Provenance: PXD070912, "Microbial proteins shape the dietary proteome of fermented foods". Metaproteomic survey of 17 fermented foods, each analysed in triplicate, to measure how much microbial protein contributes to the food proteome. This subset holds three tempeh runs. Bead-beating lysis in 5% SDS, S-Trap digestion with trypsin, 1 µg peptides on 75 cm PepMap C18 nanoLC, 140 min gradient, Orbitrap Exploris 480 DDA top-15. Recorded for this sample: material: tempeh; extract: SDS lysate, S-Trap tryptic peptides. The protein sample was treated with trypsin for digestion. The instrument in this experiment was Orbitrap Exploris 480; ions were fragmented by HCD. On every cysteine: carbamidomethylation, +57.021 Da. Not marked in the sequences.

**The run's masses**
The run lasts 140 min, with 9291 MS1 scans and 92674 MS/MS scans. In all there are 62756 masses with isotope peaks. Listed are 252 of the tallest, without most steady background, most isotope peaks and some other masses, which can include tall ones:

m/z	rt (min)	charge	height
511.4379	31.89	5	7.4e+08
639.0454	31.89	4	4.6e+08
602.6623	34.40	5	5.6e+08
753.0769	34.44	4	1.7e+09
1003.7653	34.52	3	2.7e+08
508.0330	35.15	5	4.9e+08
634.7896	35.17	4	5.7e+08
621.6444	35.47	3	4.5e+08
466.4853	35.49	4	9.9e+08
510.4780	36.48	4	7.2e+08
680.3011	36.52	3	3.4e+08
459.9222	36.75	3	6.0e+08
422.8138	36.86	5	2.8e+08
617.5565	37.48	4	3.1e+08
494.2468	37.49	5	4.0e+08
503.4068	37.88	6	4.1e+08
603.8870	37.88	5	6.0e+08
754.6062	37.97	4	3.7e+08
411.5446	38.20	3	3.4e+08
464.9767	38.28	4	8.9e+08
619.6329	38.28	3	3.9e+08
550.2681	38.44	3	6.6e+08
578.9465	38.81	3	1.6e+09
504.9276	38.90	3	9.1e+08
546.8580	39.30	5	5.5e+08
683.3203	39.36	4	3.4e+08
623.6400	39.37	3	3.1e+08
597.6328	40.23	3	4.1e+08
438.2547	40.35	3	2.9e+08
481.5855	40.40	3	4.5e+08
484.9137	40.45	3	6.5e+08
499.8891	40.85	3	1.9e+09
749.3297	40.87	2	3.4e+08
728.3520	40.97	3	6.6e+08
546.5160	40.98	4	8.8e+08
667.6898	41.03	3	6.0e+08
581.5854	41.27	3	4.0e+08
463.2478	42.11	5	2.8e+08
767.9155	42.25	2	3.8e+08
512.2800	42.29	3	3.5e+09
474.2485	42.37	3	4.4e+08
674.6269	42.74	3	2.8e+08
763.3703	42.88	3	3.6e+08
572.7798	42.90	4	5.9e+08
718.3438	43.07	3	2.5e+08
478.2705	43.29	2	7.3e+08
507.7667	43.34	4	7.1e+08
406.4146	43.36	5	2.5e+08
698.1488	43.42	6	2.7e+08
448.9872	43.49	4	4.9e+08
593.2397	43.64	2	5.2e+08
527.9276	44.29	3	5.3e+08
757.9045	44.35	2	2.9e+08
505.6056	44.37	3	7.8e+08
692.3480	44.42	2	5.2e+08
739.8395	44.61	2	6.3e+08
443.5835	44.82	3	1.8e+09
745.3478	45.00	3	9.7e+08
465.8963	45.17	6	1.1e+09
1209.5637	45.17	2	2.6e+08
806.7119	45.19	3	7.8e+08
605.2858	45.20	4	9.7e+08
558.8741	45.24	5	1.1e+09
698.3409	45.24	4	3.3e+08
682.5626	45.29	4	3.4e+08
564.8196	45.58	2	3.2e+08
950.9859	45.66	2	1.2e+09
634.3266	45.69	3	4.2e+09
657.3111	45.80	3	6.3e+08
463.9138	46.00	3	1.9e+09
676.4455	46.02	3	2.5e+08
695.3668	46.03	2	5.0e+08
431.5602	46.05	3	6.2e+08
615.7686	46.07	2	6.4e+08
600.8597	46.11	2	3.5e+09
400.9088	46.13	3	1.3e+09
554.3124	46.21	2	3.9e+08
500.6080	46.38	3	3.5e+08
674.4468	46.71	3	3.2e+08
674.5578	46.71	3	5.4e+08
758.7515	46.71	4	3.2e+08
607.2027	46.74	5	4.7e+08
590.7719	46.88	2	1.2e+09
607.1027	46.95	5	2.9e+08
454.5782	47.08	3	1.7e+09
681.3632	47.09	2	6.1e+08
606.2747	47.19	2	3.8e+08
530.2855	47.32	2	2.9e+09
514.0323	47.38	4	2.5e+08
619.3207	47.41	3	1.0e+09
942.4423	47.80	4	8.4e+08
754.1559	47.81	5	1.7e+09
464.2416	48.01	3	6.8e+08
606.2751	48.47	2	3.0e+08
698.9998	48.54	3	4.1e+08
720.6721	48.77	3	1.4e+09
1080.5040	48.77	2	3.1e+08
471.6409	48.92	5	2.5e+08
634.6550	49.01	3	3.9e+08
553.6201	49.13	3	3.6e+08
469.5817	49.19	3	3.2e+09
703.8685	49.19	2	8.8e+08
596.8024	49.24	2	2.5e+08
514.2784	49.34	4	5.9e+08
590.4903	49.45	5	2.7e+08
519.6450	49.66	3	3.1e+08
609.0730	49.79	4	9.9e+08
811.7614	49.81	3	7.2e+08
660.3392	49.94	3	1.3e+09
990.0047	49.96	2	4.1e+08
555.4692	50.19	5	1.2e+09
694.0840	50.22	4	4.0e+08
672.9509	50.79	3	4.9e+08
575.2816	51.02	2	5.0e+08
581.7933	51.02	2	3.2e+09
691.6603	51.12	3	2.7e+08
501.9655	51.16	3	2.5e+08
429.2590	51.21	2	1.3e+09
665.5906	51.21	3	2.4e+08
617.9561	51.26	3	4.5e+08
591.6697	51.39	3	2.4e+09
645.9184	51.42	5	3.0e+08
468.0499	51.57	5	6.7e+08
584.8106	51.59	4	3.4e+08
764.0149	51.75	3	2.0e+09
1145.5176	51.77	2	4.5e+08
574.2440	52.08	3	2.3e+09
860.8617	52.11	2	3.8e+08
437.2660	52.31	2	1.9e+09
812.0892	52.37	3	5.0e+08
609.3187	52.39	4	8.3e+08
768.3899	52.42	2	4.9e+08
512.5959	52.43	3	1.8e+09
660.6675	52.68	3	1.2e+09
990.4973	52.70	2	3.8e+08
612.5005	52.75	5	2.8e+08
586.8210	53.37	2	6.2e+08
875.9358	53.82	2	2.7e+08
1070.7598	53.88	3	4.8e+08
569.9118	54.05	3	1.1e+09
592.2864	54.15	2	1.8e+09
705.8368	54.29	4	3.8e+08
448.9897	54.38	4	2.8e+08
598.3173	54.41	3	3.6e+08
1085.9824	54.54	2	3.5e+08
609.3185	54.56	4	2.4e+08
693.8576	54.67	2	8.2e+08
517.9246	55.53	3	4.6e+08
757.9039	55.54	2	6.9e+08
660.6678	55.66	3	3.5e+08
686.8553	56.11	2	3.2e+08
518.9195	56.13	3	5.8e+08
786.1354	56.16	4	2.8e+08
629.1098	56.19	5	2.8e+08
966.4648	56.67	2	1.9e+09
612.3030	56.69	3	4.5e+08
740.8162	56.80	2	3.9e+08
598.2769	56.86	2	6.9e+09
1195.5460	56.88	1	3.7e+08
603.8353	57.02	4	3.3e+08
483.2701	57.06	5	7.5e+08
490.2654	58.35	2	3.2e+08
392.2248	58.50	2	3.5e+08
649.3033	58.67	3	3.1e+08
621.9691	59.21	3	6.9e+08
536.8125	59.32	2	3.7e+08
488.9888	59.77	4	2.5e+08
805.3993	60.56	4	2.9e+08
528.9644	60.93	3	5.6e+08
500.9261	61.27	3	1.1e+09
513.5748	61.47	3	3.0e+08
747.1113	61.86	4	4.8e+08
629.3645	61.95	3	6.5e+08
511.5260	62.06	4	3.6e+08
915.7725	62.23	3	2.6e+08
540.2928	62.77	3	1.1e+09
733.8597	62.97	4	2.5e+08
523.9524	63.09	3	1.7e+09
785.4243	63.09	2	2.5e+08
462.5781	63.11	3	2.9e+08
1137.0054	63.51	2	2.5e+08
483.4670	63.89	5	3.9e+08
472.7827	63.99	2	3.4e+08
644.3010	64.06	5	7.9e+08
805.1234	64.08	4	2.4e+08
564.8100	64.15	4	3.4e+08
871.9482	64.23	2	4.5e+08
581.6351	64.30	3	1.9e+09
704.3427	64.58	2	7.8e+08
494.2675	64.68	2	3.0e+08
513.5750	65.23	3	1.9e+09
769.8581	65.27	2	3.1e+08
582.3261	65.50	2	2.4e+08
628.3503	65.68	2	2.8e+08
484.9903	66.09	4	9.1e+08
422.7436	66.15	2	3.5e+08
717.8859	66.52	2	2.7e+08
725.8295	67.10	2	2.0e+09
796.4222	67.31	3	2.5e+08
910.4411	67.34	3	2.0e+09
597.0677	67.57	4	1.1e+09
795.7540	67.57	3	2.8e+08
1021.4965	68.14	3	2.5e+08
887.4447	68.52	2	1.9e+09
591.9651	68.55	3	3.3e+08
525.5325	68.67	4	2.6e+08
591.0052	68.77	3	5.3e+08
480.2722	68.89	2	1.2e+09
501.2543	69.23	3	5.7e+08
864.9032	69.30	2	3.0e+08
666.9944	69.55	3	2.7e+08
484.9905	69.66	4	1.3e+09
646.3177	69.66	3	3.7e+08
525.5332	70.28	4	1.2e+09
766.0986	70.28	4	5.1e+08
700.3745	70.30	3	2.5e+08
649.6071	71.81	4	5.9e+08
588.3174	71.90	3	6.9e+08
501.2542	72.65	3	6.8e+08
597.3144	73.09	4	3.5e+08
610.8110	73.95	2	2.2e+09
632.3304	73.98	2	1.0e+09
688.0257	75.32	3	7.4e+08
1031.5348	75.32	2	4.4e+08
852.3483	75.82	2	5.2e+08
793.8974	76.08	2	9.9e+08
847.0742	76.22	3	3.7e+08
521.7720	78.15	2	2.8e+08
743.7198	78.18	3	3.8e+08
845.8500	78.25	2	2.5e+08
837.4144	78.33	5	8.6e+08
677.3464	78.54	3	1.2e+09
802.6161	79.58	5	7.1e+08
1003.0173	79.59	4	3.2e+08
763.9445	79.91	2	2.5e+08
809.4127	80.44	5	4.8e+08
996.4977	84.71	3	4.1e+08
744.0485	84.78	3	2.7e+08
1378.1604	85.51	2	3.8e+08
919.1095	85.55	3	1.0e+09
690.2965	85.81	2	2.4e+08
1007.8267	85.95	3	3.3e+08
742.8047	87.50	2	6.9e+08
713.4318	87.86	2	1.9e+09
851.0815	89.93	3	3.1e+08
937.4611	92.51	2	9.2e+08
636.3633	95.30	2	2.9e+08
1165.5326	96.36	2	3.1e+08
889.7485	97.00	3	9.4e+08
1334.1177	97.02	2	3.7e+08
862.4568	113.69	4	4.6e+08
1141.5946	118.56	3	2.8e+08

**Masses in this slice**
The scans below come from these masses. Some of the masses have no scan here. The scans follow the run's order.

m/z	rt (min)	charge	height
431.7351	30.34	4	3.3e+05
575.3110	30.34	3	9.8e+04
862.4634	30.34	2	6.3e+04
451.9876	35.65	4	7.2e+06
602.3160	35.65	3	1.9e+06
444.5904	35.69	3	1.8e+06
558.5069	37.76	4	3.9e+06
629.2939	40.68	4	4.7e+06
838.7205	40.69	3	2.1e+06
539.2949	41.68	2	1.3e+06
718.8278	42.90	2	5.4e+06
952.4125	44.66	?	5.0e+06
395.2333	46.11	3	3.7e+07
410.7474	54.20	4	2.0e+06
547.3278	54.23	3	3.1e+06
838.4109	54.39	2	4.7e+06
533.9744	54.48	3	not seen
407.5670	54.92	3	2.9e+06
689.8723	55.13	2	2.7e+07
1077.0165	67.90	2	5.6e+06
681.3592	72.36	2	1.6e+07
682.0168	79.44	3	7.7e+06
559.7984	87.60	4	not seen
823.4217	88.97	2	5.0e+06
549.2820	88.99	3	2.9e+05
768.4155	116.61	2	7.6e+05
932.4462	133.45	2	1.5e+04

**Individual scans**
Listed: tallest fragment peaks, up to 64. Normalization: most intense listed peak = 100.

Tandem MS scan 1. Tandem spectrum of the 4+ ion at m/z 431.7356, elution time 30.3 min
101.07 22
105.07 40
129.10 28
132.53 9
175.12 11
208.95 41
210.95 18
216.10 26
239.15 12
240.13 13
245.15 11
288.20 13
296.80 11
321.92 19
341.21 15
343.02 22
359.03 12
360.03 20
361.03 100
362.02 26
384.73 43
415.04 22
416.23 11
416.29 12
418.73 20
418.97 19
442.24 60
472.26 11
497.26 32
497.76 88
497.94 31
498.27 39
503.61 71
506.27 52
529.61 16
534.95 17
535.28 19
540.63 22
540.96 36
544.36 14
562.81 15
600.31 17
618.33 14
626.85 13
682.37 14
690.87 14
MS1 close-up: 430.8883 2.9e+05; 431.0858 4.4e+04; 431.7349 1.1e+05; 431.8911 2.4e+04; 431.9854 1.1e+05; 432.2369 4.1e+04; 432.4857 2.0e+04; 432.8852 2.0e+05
Marked peaks:
* 497.76 = y8-NH3++
* 503.61 = y12+++
* 442.24 = y7++
* 506.27 = y8++
* 384.73 = y6++
* 498.27 = QQLQ internal
* 497.26 = y8-H2O++
* 216.10 = b2
* 101.07 = immonium Q
* 600.31 = b5
* 562.81 = y9++
* 341.21 = y5++
* 544.36 = y4
* 682.37 = y11-NH3++
* 618.33 = y10-NH3++
* 690.87 = y11++
* 288.20 = y2
* 626.85 = y10++
* 416.29 = y3
* 175.12 = y1
Best match: SQKQQLQDSHQKIR [0.99]

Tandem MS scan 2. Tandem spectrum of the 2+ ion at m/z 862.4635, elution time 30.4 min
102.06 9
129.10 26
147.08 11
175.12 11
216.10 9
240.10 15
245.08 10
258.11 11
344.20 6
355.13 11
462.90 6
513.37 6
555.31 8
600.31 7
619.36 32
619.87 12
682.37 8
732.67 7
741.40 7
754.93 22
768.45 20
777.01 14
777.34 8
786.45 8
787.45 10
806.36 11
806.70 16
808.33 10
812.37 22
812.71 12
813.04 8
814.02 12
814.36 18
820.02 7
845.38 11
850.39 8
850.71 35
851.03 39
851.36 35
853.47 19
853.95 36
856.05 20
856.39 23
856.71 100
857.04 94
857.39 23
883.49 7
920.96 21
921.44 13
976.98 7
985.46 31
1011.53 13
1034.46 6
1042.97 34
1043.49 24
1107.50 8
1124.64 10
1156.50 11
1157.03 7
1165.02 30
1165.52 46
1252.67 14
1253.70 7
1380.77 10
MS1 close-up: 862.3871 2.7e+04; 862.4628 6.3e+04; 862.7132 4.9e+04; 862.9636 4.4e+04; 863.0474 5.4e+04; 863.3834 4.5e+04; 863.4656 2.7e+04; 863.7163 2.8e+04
The same neutral mass as scan 1, in a different charge state and at about the same time. Shared peaks include that scan's b2, b5 and y1.
Marked peaks:
* 853.95 = prec-NH3++
* 1043.49 = b9
* 754.93 = y12++
* 768.45 = y6
* 853.47 = prec-H2O++
* 1252.67 = y10
* 1011.53 = y8
* 175.12 = y1
* 1124.64 = y9
* 216.10 = b2
* 682.37 = y11-NH3++
* 883.49 = y7
* 600.31 = b5
* 344.20 = b3
Best match: SQKQQLQDSHQKIR [0.99]

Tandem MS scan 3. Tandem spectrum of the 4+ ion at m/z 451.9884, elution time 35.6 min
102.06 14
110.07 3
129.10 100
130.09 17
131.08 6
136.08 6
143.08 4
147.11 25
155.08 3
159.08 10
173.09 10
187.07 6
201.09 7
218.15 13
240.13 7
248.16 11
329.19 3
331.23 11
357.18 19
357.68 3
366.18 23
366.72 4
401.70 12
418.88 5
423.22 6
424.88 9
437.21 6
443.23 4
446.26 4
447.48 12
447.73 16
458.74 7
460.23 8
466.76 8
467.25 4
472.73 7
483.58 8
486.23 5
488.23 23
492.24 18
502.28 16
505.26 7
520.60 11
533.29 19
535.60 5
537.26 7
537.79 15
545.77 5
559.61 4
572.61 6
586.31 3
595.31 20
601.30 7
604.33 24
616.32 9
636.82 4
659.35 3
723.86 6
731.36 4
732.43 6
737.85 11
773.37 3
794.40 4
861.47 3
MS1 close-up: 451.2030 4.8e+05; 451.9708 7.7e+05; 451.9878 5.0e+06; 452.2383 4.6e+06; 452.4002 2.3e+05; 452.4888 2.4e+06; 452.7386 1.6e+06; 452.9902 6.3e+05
Marked peaks:
* 129.10 = y1-H2O
* 147.11 = y1
* 604.33 = y6
* 366.18 = b6++
* 488.23 = b4
* 595.31 = y12++
* 533.29 = y5
* 357.18 = b3
* 492.24 = b14+++
* 130.09 = y1-NH3
* 502.28 = y10++
* 447.73 = prec-NH3++++
* 537.79 = y11++
* 102.06 = immonium E
* 218.15 = y2
* 447.48 = prec-H2O++++
* 401.70 = b7++
* 737.85 = b14++
* 331.23 = y3
* 173.09 = AE-CO internal
* 159.08 = AS internal
* 616.32 = b5
* 424.88 = b12+++
* 466.76 = y9++
* 460.23 = a4
* 483.58 = y14+++
* 537.26 = b10++
* 601.30 = b11++
* 472.73 = b9++
* 201.09 = AE internal
* 437.21 = b8++
* 187.07 = DA internal
* 732.43 = y7
* 131.08 = AS-CO internal
* 446.26 = y4
* 731.36 = b6
* 143.08 = AA internal
* 636.82 = b12++
* 794.40 = b15++
* 366.72 = y7++
* 329.19 = a3
* 861.47 = y8
* 586.31 = y6-H2O
* 659.35 = y13++
Best match: AREMKDAAAEKASDIAK [0.99]

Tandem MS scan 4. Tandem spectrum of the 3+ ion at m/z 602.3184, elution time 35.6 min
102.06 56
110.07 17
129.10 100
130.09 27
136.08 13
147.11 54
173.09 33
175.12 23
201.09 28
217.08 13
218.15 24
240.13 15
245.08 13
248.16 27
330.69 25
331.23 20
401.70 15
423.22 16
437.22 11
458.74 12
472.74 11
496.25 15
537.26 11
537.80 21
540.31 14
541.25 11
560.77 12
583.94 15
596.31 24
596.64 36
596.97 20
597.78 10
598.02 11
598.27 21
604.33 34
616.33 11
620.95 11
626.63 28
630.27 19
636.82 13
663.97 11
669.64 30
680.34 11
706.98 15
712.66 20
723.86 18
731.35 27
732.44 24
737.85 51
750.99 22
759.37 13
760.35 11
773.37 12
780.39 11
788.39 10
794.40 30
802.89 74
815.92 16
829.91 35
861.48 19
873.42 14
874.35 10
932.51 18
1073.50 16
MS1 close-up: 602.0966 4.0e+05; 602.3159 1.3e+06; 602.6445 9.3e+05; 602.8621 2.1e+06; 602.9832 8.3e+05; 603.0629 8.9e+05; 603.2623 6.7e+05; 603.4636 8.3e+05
The same neutral mass as scan 3, at another charge and at about the same time. The peaks in common include that scan's b15++, y1, y2, y3, y6, y7, y8 and y11++.
Marked peaks:
* 129.10 = y1-H2O
* 102.06 = immonium E
* 147.11 = y1
* 737.85 = b14++
* 596.64 = prec-NH3+++
* 829.91 = b16++
* 604.33 = y6
* 173.09 = AE-CO internal
* 794.40 = b15++
* 201.09 = AE internal
* 130.09 = y1-NH3
* 731.35 = b6
* 218.15 = y2
* 596.31 = prec-H2O+++
* 732.44 = y7
* 537.80 = y11++
* 331.23 = y3
* 861.48 = y8
* 932.51 = y9
* 1073.50 = b10
* 401.70 = b7++
* 873.42 = b8
* 636.82 = b12++
* 437.22 = b8++
* 680.34 = b13++
* 472.74 = b9++
* 537.26 = b10++
* 780.39 = y15-H2O++
* 616.33 = b5
Best match: AREMKDAAAEKASDIAK [0.90]

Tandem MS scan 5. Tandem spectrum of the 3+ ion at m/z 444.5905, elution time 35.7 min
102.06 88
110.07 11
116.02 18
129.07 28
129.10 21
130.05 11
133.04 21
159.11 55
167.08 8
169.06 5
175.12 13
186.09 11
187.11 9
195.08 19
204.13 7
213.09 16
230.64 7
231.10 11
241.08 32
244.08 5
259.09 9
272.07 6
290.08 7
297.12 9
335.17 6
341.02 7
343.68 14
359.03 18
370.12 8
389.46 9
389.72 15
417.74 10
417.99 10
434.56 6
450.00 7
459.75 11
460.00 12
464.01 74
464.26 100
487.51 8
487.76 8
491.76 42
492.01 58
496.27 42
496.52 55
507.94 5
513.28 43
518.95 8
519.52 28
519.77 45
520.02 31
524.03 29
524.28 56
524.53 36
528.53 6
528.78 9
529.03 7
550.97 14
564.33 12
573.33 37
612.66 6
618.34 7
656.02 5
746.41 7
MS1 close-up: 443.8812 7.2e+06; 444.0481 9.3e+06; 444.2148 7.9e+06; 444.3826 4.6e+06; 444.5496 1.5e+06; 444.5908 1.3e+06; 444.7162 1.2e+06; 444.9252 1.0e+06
Marked peaks:
* 102.06 = immonium E
* 159.11 = a2
* 491.76 = b10-H2O++
* 573.33 = y11++
* 129.10 = y1-H2O
* 564.33 = y11-H2O++
* 187.11 = b2
* 204.13 = y2
* 746.41 = y7
Best match: SVGTLKEGDLKGK [0.90]

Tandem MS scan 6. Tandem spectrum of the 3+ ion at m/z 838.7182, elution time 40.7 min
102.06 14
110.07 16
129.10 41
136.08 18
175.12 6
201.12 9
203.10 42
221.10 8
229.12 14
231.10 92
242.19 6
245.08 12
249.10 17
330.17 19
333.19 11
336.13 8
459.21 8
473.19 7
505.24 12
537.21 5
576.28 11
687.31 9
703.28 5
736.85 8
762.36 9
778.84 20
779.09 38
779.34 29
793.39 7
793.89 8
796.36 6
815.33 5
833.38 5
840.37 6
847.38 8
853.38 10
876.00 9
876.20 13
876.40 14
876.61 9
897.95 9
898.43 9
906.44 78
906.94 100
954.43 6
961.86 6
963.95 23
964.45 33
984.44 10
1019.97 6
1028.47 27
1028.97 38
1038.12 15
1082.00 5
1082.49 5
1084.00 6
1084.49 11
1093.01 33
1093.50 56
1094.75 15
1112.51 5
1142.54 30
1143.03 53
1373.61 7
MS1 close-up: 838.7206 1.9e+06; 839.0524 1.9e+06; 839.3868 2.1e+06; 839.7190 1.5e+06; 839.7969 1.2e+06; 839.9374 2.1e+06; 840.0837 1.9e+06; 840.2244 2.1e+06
Marked peaks:
* 906.94 = y14++ isotope
* 231.10 = b2
* 906.44 = y14++
* 1143.03 = y18++ isotope
* 203.10 = a2
* 1028.97 = y16++ isotope
* 964.45 = y15++ isotope
* 1142.54 = y18++
* 1028.47 = y16++
* 963.95 = y15++
* 330.17 = b3
* 110.07 = immonium H
* 102.06 = immonium E
* 984.44 = y7
* 687.31 = y10++
* 847.38 = y6
* 736.85 = y11++
* 459.21 = b4
* 793.89 = y12++ isotope
* 473.19 = VEED internal
* 1373.61 = y10
* 793.39 = y12++
* 1019.97 = y16-NH3++
* 175.12 = y1
* 703.28 = b6
Best match: TEVEEDPELVTCKHQCQQQR [0.99]

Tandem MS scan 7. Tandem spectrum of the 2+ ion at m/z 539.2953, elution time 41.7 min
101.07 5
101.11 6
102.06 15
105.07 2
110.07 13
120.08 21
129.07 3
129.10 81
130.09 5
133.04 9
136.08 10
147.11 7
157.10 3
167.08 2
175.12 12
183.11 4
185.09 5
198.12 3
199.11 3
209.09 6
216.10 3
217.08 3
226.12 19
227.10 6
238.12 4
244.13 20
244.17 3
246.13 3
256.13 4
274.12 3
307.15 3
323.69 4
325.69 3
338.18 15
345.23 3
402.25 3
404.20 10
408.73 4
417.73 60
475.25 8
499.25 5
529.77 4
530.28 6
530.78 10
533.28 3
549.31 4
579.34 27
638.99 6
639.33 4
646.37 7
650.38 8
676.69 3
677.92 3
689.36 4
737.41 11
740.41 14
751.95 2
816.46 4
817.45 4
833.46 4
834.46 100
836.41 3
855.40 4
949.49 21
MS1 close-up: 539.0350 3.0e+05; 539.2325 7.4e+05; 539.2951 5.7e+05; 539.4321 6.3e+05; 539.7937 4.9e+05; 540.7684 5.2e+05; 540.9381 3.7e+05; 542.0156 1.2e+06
Marked peaks:
* 834.46 = y8
* 417.73 = y8++
* 579.34 = y5
* 949.49 = y9
* 244.13 = b2
* 226.12 = b2-H2O
* 110.07 = immonium H
* 175.12 = y1
* 737.41 = y7
* 530.78 = prec-NH3++
* 650.38 = y6
* 475.25 = y9++
* 101.11 = a1
* 227.10 = b2-NH3
* 499.25 = b5
* 185.09 = PS internal
* 816.46 = y8-H2O
* 238.12 = PSA-H2O internal
* 408.73 = y8-H2O++
* 256.13 = PSA internal
* 157.10 = PS-CO internal
* 345.23 = y3
* 325.69 = y6++
* 167.08 = PS-H2O internal
Best match: KDPSAPHGLR [0.99]

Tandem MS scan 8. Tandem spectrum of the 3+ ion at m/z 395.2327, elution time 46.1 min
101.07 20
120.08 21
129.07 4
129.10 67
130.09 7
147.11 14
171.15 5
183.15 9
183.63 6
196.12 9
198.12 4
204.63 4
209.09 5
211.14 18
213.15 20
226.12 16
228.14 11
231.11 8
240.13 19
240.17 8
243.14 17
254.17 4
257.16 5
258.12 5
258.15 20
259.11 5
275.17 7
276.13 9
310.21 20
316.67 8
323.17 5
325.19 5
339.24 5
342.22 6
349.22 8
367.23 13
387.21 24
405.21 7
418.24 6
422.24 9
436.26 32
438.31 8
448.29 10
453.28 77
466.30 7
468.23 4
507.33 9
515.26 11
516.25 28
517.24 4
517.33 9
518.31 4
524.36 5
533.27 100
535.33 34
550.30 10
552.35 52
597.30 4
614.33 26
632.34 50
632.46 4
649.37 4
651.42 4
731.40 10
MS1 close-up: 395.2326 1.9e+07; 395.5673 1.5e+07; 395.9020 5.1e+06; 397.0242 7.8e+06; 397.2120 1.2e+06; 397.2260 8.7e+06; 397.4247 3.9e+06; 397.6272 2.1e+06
Marked peaks:
* 453.28 = b4
* 129.10 = y1-H2O
* 436.26 = b4-NH3
* 101.07 = immonium Q
* 243.14 = b2
* 226.12 = b2-NH3
* 147.11 = y1
* 731.40 = y8
* 130.09 = y1-NH3
* 323.17 = b3-NH3
Best match: KNPISQGGGVVK [0.55]

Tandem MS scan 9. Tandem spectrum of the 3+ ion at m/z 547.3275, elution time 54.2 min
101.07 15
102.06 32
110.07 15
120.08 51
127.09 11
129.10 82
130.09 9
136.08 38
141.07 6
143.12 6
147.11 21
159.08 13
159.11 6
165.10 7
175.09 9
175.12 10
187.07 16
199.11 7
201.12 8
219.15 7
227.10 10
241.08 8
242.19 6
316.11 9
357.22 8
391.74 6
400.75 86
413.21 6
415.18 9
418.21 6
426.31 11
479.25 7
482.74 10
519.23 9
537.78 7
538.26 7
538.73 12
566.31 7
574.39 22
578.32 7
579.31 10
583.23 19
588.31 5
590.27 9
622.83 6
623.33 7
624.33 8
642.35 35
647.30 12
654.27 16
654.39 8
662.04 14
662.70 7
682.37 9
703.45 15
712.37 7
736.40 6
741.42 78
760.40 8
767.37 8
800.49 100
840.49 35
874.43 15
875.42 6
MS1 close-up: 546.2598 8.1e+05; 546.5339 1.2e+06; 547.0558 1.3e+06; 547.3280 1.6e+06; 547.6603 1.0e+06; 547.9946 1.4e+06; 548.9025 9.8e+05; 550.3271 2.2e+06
Marked peaks:
* 800.49 = y7
* 400.75 = y7++
* 129.10 = y1-H2O
* 741.42 = b7
* 840.49 = b8
* 642.35 = b6
* 102.06 = immonium E
* 574.39 = y5
* 147.11 = y1
* 187.07 = b2
* 159.08 = a2
* 426.31 = VKVV internal
* 227.10 = PE internal
* 130.09 = y1-NH3
* 316.11 = b3
* 357.22 = EVK internal
* 624.33 = b6-H2O
* 199.11 = PE-CO internal
* 242.19 = LK internal
* 391.74 = y7-H2O++
* 413.21 = VPES internal
Best match: GEEVKVVVPESVLKK [0.99]

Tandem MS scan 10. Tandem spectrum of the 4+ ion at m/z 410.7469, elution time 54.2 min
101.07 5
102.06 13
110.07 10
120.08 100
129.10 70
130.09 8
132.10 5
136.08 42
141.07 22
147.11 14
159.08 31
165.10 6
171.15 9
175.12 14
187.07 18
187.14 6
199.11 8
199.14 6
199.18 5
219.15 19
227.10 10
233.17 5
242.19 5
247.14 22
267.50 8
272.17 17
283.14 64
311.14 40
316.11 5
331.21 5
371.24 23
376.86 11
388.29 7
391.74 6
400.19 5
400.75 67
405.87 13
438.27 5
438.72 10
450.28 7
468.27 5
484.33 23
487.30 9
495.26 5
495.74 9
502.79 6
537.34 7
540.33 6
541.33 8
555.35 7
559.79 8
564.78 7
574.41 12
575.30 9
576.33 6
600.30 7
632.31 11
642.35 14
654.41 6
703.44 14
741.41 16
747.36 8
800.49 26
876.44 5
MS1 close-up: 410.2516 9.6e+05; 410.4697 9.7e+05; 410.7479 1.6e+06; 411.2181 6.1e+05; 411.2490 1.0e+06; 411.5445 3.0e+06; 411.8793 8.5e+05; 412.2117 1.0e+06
The same neutral mass as scan 9, in a different charge state and at about the same time. Shared peaks include that scan's b2, b3, b6, b7, y1, y7 and y7++.
Marked peaks:
* 129.10 = y1-H2O
* 400.75 = y7++
* 159.08 = a2
* 800.49 = y7
* 187.07 = b2
* 741.41 = b7
* 147.11 = y1
* 642.35 = b6
* 703.44 = y6
* 102.06 = immonium E
* 130.09 = y1-NH3
* 267.50 = y7+++
* 450.28 = y8++
* 388.29 = y3
* 391.74 = y7-H2O++
* 316.11 = b3
Best match: GEEVKVVVPESVLKK [0.99]

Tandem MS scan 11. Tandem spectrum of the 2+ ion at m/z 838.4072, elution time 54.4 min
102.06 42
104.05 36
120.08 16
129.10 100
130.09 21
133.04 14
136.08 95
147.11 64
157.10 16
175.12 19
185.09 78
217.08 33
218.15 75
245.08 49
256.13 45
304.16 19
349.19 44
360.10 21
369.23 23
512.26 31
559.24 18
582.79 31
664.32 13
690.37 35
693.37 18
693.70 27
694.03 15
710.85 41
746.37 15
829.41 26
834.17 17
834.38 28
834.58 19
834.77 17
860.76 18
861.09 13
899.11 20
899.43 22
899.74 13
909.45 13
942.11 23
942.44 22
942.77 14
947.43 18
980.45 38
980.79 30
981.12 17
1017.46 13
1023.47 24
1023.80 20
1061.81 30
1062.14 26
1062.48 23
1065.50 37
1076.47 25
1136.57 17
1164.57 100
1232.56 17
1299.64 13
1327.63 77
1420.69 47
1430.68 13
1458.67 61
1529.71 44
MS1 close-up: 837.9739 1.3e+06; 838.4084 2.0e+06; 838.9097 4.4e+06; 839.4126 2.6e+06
Marked peaks:
* 129.10 = y1-H2O
* 1164.57 = b11
* 136.08 = immonium Y
* 185.09 = b2
* 1327.63 = b12
* 218.15 = y2
* 147.11 = y1
* 1458.67 = b13
* 1420.69 = y12
* 256.13 = b3
* 349.19 = y3
* 1529.71 = b14
* 102.06 = immonium E
* 710.85 = y12++
* 1065.50 = b10
* 104.05 = immonium M
* 582.79 = b11++
* 512.26 = y4
* 829.41 = prec-H2O++
* 130.09 = y1-NH3
* 693.37 = b7
* 1136.57 = a11
* 157.10 = a2
* 746.37 = y13++
* 1430.68 = a13
* 664.32 = b12++
* 1299.64 = a12
Best match: [+42.0106]-AAAPSPREENVYMAK [0.99]

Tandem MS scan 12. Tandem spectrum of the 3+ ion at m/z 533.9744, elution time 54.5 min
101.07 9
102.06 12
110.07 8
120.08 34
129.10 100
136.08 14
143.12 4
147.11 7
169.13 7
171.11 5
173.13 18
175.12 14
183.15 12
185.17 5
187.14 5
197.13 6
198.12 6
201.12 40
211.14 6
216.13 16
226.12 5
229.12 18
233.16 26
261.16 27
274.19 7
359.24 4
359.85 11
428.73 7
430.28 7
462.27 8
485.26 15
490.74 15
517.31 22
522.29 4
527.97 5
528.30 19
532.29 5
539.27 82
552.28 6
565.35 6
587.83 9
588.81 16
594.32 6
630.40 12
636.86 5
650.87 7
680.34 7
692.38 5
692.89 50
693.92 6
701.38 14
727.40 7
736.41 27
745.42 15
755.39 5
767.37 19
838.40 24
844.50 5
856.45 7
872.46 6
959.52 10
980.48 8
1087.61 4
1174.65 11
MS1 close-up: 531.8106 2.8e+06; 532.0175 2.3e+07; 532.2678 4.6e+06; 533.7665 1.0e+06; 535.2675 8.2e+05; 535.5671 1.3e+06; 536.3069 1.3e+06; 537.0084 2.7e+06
Marked peaks:
* 692.89 = y13++
* 736.41 = y14++
* 517.31 = y5
* 528.30 = prec-NH3+++
* 216.13 = b2
* 745.42 = y7
* 175.12 = y1
* 630.40 = y6
* 1174.65 = y11
* 959.52 = y9
* 587.83 = y11++
* 462.27 = y13+++
* 430.28 = y4
* 198.12 = b2-H2O
* 527.97 = prec-H2O+++
* 359.24 = y3
* 1087.61 = y10
Best match: KSPISKDVDLSALAR [0.99]

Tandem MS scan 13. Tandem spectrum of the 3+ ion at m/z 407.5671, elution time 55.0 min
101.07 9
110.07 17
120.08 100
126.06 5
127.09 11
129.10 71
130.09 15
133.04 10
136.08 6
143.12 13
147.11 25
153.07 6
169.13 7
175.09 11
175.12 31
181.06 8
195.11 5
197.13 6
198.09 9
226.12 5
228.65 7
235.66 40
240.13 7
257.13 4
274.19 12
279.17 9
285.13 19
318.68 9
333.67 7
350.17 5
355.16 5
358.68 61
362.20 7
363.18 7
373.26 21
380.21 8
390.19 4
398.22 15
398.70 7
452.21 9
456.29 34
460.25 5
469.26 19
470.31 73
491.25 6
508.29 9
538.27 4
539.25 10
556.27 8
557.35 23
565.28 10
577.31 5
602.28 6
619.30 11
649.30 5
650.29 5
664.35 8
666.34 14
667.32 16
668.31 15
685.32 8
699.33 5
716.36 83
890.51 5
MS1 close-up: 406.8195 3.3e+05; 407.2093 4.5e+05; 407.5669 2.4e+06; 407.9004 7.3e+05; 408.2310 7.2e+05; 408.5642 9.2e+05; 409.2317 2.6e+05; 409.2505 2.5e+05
Marked peaks:
* 120.08 = immonium F
* 470.31 = y4
* 235.66 = y4++
* 175.12 = y1
* 557.35 = y5
* 373.26 = y3
* 274.19 = y2
* 175.09 = a2
* 565.28 = b5
* 279.17 = y5++
* 664.35 = b6
* 890.51 = y8
Best match: AMKFSVSPVVR [0.99]

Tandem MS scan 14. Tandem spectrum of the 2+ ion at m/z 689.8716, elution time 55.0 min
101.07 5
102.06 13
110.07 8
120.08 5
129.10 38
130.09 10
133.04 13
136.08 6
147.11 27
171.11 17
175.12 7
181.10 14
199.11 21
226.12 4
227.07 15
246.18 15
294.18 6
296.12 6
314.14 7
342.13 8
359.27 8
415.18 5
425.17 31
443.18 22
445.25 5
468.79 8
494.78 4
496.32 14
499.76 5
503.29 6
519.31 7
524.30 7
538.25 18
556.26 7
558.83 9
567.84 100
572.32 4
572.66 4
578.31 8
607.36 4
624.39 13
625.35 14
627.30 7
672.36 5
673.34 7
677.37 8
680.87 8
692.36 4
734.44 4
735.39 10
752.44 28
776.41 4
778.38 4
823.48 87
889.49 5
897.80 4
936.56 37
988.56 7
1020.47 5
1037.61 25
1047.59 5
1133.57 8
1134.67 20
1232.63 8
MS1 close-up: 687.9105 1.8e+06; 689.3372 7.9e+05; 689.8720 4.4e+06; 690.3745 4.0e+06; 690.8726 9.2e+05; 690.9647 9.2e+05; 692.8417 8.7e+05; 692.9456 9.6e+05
Marked peaks:
* 567.84 = y10++
* 823.48 = y7
* 129.10 = y1-H2O
* 936.56 = y8
* 425.17 = b4-H2O
* 752.44 = y6
* 147.11 = y1
* 1037.61 = y9
* 443.18 = b4
* 199.11 = PT internal
* 1134.67 = y10
* 538.25 = b5-H2O
* 171.11 = PT-CO internal
* 227.07 = b2-H2O
* 246.18 = y2
* 625.35 = y11++
* 181.10 = PT-H2O internal
* 496.32 = y4
* 102.06 = a1
* 624.39 = y5
* 130.09 = y1-NH3
* 558.83 = y10-H2O++
* 468.79 = y8++
* 680.87 = prec-H2O++
* 1232.63 = b11
* 359.27 = y3
* 110.07 = immonium H
* 342.13 = b3
* 556.26 = b5
* 519.31 = y9++
* 627.30 = b6
* 314.14 = a3
* 101.07 = immonium Q
* 415.18 = a4
* 607.36 = y5-NH3
Best match: [+42.0106]-SDPTLAQQHLVK [0.99]

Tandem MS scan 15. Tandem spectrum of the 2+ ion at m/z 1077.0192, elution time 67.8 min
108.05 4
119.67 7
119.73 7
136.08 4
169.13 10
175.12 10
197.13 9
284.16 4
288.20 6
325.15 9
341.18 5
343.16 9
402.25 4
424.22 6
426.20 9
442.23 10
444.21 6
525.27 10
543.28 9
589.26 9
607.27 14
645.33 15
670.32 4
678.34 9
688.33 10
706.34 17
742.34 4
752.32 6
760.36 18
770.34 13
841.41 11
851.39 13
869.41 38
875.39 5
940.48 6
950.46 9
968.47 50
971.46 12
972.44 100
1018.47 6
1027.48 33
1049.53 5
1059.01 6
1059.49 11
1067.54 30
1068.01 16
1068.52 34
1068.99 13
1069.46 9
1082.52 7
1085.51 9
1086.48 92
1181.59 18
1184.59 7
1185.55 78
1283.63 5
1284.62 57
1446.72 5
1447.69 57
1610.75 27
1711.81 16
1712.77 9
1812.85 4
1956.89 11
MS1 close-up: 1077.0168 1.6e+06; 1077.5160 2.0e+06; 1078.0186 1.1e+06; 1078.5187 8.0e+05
Marked peaks:
* 972.44 = y8
* 1086.48 = y9
* 1185.55 = y10
* 1447.69 = y12
* 1284.62 = y11
* 968.47 = b9
* 869.41 = b8
* 1068.52 = prec-H2O++ isotope
* 1027.48 = y18++
* 1067.54 = b10
* 1610.75 = y13
* 1181.59 = b11
* 760.36 = y6
* 706.34 = b7
* 1711.81 = y14
* 1068.01 = prec-H2O++
* 645.33 = y5
* 607.27 = PSGTTY internal
* 851.39 = b8-H2O
* 1956.89 = y17
* 841.41 = a8
* 688.33 = b7-H2O
* 442.23 = b5
* 525.27 = b6-H2O
* 175.12 = y1
* 169.13 = a2
* 678.34 = a7
* 1069.46 = y9-NH3
* 343.16 = PSGT internal
* 543.28 = b6
* 197.13 = b2
* 950.46 = b9-H2O
* 426.20 = VNPD internal
* 444.21 = PSGTT internal
* 940.48 = a9
* 288.20 = y2
* 424.22 = b5-H2O
* 1018.47 = y18-H2O++
* 1049.53 = b10-H2O
* 875.39 = y7
* 341.18 = b4
* 742.34 = y6-H2O
* 402.25 = y3
* 136.08 = immonium Y
* 1812.85 = y15
* 284.16 = b3
Best match: VPSGTTYYVVNPDN[+0.9840]NENLR [0.98]

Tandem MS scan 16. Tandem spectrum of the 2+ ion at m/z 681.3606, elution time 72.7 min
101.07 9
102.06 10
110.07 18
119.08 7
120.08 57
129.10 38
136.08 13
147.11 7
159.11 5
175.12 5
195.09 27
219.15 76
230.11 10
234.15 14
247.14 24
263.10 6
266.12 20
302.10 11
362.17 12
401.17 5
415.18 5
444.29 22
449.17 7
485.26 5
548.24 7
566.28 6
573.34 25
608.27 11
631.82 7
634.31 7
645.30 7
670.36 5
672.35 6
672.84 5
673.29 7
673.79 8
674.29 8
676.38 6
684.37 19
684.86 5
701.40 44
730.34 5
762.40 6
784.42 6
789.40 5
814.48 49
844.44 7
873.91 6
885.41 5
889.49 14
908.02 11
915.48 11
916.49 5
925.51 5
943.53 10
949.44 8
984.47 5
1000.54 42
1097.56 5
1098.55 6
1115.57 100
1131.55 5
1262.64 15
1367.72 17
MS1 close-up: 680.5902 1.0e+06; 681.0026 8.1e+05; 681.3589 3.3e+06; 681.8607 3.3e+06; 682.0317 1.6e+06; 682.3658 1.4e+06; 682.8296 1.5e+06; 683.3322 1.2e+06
Marked peaks:
* 1115.57 = y10
* 219.15 = a2
* 120.08 = immonium F
* 814.48 = y7
* 701.40 = y6
* 1000.54 = y9
* 573.34 = y5
* 247.14 = b2
* 444.29 = y4
* 684.37 = y6-NH3
* 1262.64 = y11
* 362.17 = b3
* 302.10 = DGE internal
* 943.53 = y8
* 102.06 = immonium E
* 101.07 = immonium Q
* 449.17 = FDGE internal
* 548.24 = b5
* 631.82 = y11++
* 672.35 = prec-H2O++
* 1098.55 = y10-NH3
* 263.10 = FD internal
* 566.28 = b10++
* 1097.56 = y10-H2O
* 1131.55 = b10
* 672.84 = prec-NH3++
* 415.18 = DGEL internal
* 925.51 = y8-H2O
Best match: VFDGELQEGRVL [0.99]

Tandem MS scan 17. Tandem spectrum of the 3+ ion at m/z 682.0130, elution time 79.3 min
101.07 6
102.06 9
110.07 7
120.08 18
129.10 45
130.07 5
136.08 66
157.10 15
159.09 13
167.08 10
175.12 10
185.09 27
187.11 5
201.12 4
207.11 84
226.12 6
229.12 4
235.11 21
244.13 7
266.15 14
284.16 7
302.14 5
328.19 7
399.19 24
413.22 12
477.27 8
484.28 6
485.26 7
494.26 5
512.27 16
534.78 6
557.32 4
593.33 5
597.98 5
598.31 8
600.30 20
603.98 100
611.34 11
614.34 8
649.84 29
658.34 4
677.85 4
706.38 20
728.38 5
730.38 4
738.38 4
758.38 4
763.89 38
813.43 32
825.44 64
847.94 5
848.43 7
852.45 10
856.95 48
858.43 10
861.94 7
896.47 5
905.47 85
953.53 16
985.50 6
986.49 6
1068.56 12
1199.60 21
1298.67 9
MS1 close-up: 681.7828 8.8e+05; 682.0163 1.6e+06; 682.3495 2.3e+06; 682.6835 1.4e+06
Marked peaks:
* 603.98 = y16+++
* 905.47 = y16++
* 207.11 = a2
* 136.08 = immonium Y
* 825.44 = y7
* 856.95 = y15++
* 763.89 = y13++
* 813.43 = y14++
* 649.84 = y11++
* 185.09 = PS internal
* 399.19 = PSVD internal
* 1199.60 = y10
* 235.11 = b2
* 706.38 = y12++
* 600.30 = y10++
* 953.53 = y8
* 512.27 = PSVDL internal
* 157.10 = PS-CO internal
* 266.15 = PSV-H2O internal
* 159.09 = immonium W
* 1068.56 = y9
* 413.22 = y7++
* 611.34 = PSVDLV internal
* 167.08 = PS-H2O internal
* 175.12 = y1
* 1298.67 = y11
* 477.27 = y8++
* 614.34 = y5
* 328.19 = VDL internal
* 244.13 = DK internal
* 284.16 = PSV internal
* 848.43 = y15-NH3++
* 534.78 = y9++
* 728.38 = y6
* 896.47 = y16-H2O++
* 847.94 = y15-H2O++
* 187.11 = SV internal
* 302.14 = SVD internal
* 229.12 = DL internal
* 201.12 = DL-CO internal
* 557.32 = y4
* 658.34 = y17+++
Best match: AYPSVDLVMDKPNGPVWR [0.99]

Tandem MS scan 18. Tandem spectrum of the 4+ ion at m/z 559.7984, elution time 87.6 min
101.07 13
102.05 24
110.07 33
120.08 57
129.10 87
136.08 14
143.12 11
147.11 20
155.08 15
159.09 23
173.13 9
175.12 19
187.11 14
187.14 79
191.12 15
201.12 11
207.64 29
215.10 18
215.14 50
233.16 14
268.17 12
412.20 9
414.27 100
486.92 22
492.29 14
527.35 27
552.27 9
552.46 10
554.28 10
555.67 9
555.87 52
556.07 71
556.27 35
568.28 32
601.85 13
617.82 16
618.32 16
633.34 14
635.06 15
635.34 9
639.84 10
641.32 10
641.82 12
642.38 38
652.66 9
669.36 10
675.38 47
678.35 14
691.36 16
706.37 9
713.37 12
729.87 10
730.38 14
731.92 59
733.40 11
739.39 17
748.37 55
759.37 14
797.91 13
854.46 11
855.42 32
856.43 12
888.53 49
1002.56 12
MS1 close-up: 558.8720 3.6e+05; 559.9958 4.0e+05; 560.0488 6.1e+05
Marked peaks:
* 414.27 = y4
* 129.10 = y1-H2O
* 120.08 = immonium F
* 748.37 = b13++
* 642.38 = y6
* 110.07 = immonium H
* 568.28 = b10++
* 855.42 = b15++
* 207.64 = y4++
* 527.35 = y5
* 102.05 = immonium E
* 159.09 = immonium W
* 147.11 = y1
* 215.10 = b2
* 618.32 = b11++ isotope
* 617.82 = b11++
* 691.36 = b12++
* 759.37 = b6
* 187.11 = a2
* 797.91 = b14++
* 1002.56 = y9
* 856.43 = b7
* 268.17 = LPG internal
* 854.46 = y16++
Best match: VDWKETPAAHVFNVDLPGLK [0.99]

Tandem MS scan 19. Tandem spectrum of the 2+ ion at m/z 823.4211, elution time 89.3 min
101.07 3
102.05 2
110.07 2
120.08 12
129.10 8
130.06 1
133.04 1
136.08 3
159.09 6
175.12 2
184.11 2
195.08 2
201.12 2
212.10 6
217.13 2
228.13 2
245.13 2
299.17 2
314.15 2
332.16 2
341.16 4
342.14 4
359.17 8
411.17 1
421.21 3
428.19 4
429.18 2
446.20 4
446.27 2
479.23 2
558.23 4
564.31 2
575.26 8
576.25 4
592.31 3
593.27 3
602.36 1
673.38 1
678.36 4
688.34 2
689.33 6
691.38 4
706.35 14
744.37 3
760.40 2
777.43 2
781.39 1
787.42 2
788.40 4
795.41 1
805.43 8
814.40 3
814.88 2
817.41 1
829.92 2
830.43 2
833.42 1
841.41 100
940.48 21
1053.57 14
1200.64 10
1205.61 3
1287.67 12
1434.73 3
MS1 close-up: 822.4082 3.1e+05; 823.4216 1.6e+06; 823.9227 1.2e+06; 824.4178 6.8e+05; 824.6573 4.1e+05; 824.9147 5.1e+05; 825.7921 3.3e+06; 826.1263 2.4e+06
Marked peaks:
* 841.41 = y7
* 940.48 = y8
* 706.35 = b6
* 1053.57 = y9
* 120.08 = immonium F
* 1287.67 = y11
* 1200.64 = y10
* 575.26 = b5-H2O
* 805.43 = b7
* 359.17 = b3
* 212.10 = b2
* 689.33 = b6-NH3
* 342.14 = b3-NH3
* 788.40 = b7-NH3
* 428.19 = b4-H2O
* 678.36 = a6
* 576.25 = b5-NH3
* 446.20 = b4
* 341.16 = b3-H2O
* 691.38 = PFSFLV internal
* 593.27 = b5
* 592.31 = y10-NH3++
* 421.21 = y7++
* 744.37 = y6
* 1434.73 = y12
* 101.07 = immonium Q
* 217.13 = PF-CO internal
* 175.12 = y1
* 787.42 = b7-H2O
* 245.13 = PF internal
* 429.18 = b4-NH3
* 102.05 = immonium E
* 184.11 = a2
* 332.16 = PFS internal
* 688.34 = b6-H2O
* 777.43 = a7
* 479.23 = PFSF internal
* 195.08 = b2-NH3
* 314.15 = PFS-H2O internal
Best match: NPFSFLVPPQESQR [0.99]

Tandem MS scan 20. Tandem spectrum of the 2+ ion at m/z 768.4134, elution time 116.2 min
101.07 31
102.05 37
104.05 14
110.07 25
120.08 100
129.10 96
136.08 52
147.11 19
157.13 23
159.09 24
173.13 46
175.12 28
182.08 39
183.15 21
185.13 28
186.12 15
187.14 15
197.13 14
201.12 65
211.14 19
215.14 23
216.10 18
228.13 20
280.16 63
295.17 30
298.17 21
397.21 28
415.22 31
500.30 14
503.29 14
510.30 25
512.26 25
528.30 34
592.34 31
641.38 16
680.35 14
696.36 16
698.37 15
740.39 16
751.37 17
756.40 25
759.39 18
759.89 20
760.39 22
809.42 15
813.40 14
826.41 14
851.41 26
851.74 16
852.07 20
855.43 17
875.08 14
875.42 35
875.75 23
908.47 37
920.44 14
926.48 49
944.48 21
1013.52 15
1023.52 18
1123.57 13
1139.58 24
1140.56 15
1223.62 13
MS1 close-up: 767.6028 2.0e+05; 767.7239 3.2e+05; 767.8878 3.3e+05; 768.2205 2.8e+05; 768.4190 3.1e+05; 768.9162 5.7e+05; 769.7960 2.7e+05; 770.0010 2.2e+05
Marked peaks:
* 280.16 = PLS-H2O internal
* 136.08 = immonium Y
* 926.48 = b9-H2O
* 182.08 = y1
* 102.05 = immonium E
* 528.30 = b5
* 415.22 = b4
* 592.34 = y5
* 295.17 = y2
* 185.13 = b2
* 397.21 = b4-H2O
* 756.40 = b7
* 510.30 = b5-H2O
* 157.13 = a2
* 760.39 = prec-NH3++ isotope
* 944.48 = b9
* 298.17 = PLS internal
* 759.89 = prec-NH3++
* 1023.52 = b10-H2O
* 641.38 = b6
Best match: IAETILDSTPLSIY [0.99]

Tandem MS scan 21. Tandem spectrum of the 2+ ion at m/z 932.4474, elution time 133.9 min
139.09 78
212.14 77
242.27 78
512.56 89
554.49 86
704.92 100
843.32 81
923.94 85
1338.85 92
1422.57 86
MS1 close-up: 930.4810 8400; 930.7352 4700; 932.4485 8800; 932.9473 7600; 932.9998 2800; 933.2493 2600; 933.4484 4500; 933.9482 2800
Marked peaks:
* 923.94 = prec-NH3++
* 843.32 = b7
Best match: DNPNWTDDTKAIQAFK [0.60]

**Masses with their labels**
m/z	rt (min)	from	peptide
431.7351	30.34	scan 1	SQKQQLQDSHQKIR
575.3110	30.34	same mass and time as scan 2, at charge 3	SQKQQLQDSHQKIR
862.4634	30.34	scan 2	SQKQQLQDSHQKIR
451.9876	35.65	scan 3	AREMKDAAAEKASDIAK
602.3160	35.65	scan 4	AREMKDAAAEKASDIAK
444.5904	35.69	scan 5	SVGTLKEGDLKGK
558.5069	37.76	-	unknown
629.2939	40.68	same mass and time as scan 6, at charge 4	TEVEEDPELVTCKHQCQQQR
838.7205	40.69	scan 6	TEVEEDPELVTCKHQCQQQR
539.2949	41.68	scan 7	KDPSAPHGLR
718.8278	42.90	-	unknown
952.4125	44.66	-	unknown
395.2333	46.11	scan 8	KNPISQGGGVVK (uncertain)
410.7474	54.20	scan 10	GEEVKVVVPESVLKK
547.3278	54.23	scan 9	GEEVKVVVPESVLKK
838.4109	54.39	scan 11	[+42.0106]-AAAPSPREENVYMAK
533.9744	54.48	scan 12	KSPISKDVDLSALAR
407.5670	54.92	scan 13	AMKFSVSPVVR
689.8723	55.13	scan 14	[+42.0106]-SDPTLAQQHLVK
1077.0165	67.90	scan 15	VPSGTTYYVVNPDN[+0.9840]NENLR
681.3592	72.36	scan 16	VFDGELQEGRVL
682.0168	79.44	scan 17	AYPSVDLVMDKPNGPVWR
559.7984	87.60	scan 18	VDWKETPAAHVFNVDLPGLK
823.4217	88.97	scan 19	NPFSFLVPPQESQR
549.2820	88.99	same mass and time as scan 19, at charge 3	NPFSFLVPPQESQR
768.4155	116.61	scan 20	IAETILDSTPLSIY
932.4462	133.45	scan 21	DNPNWTDDTKAIQAFK (uncertain)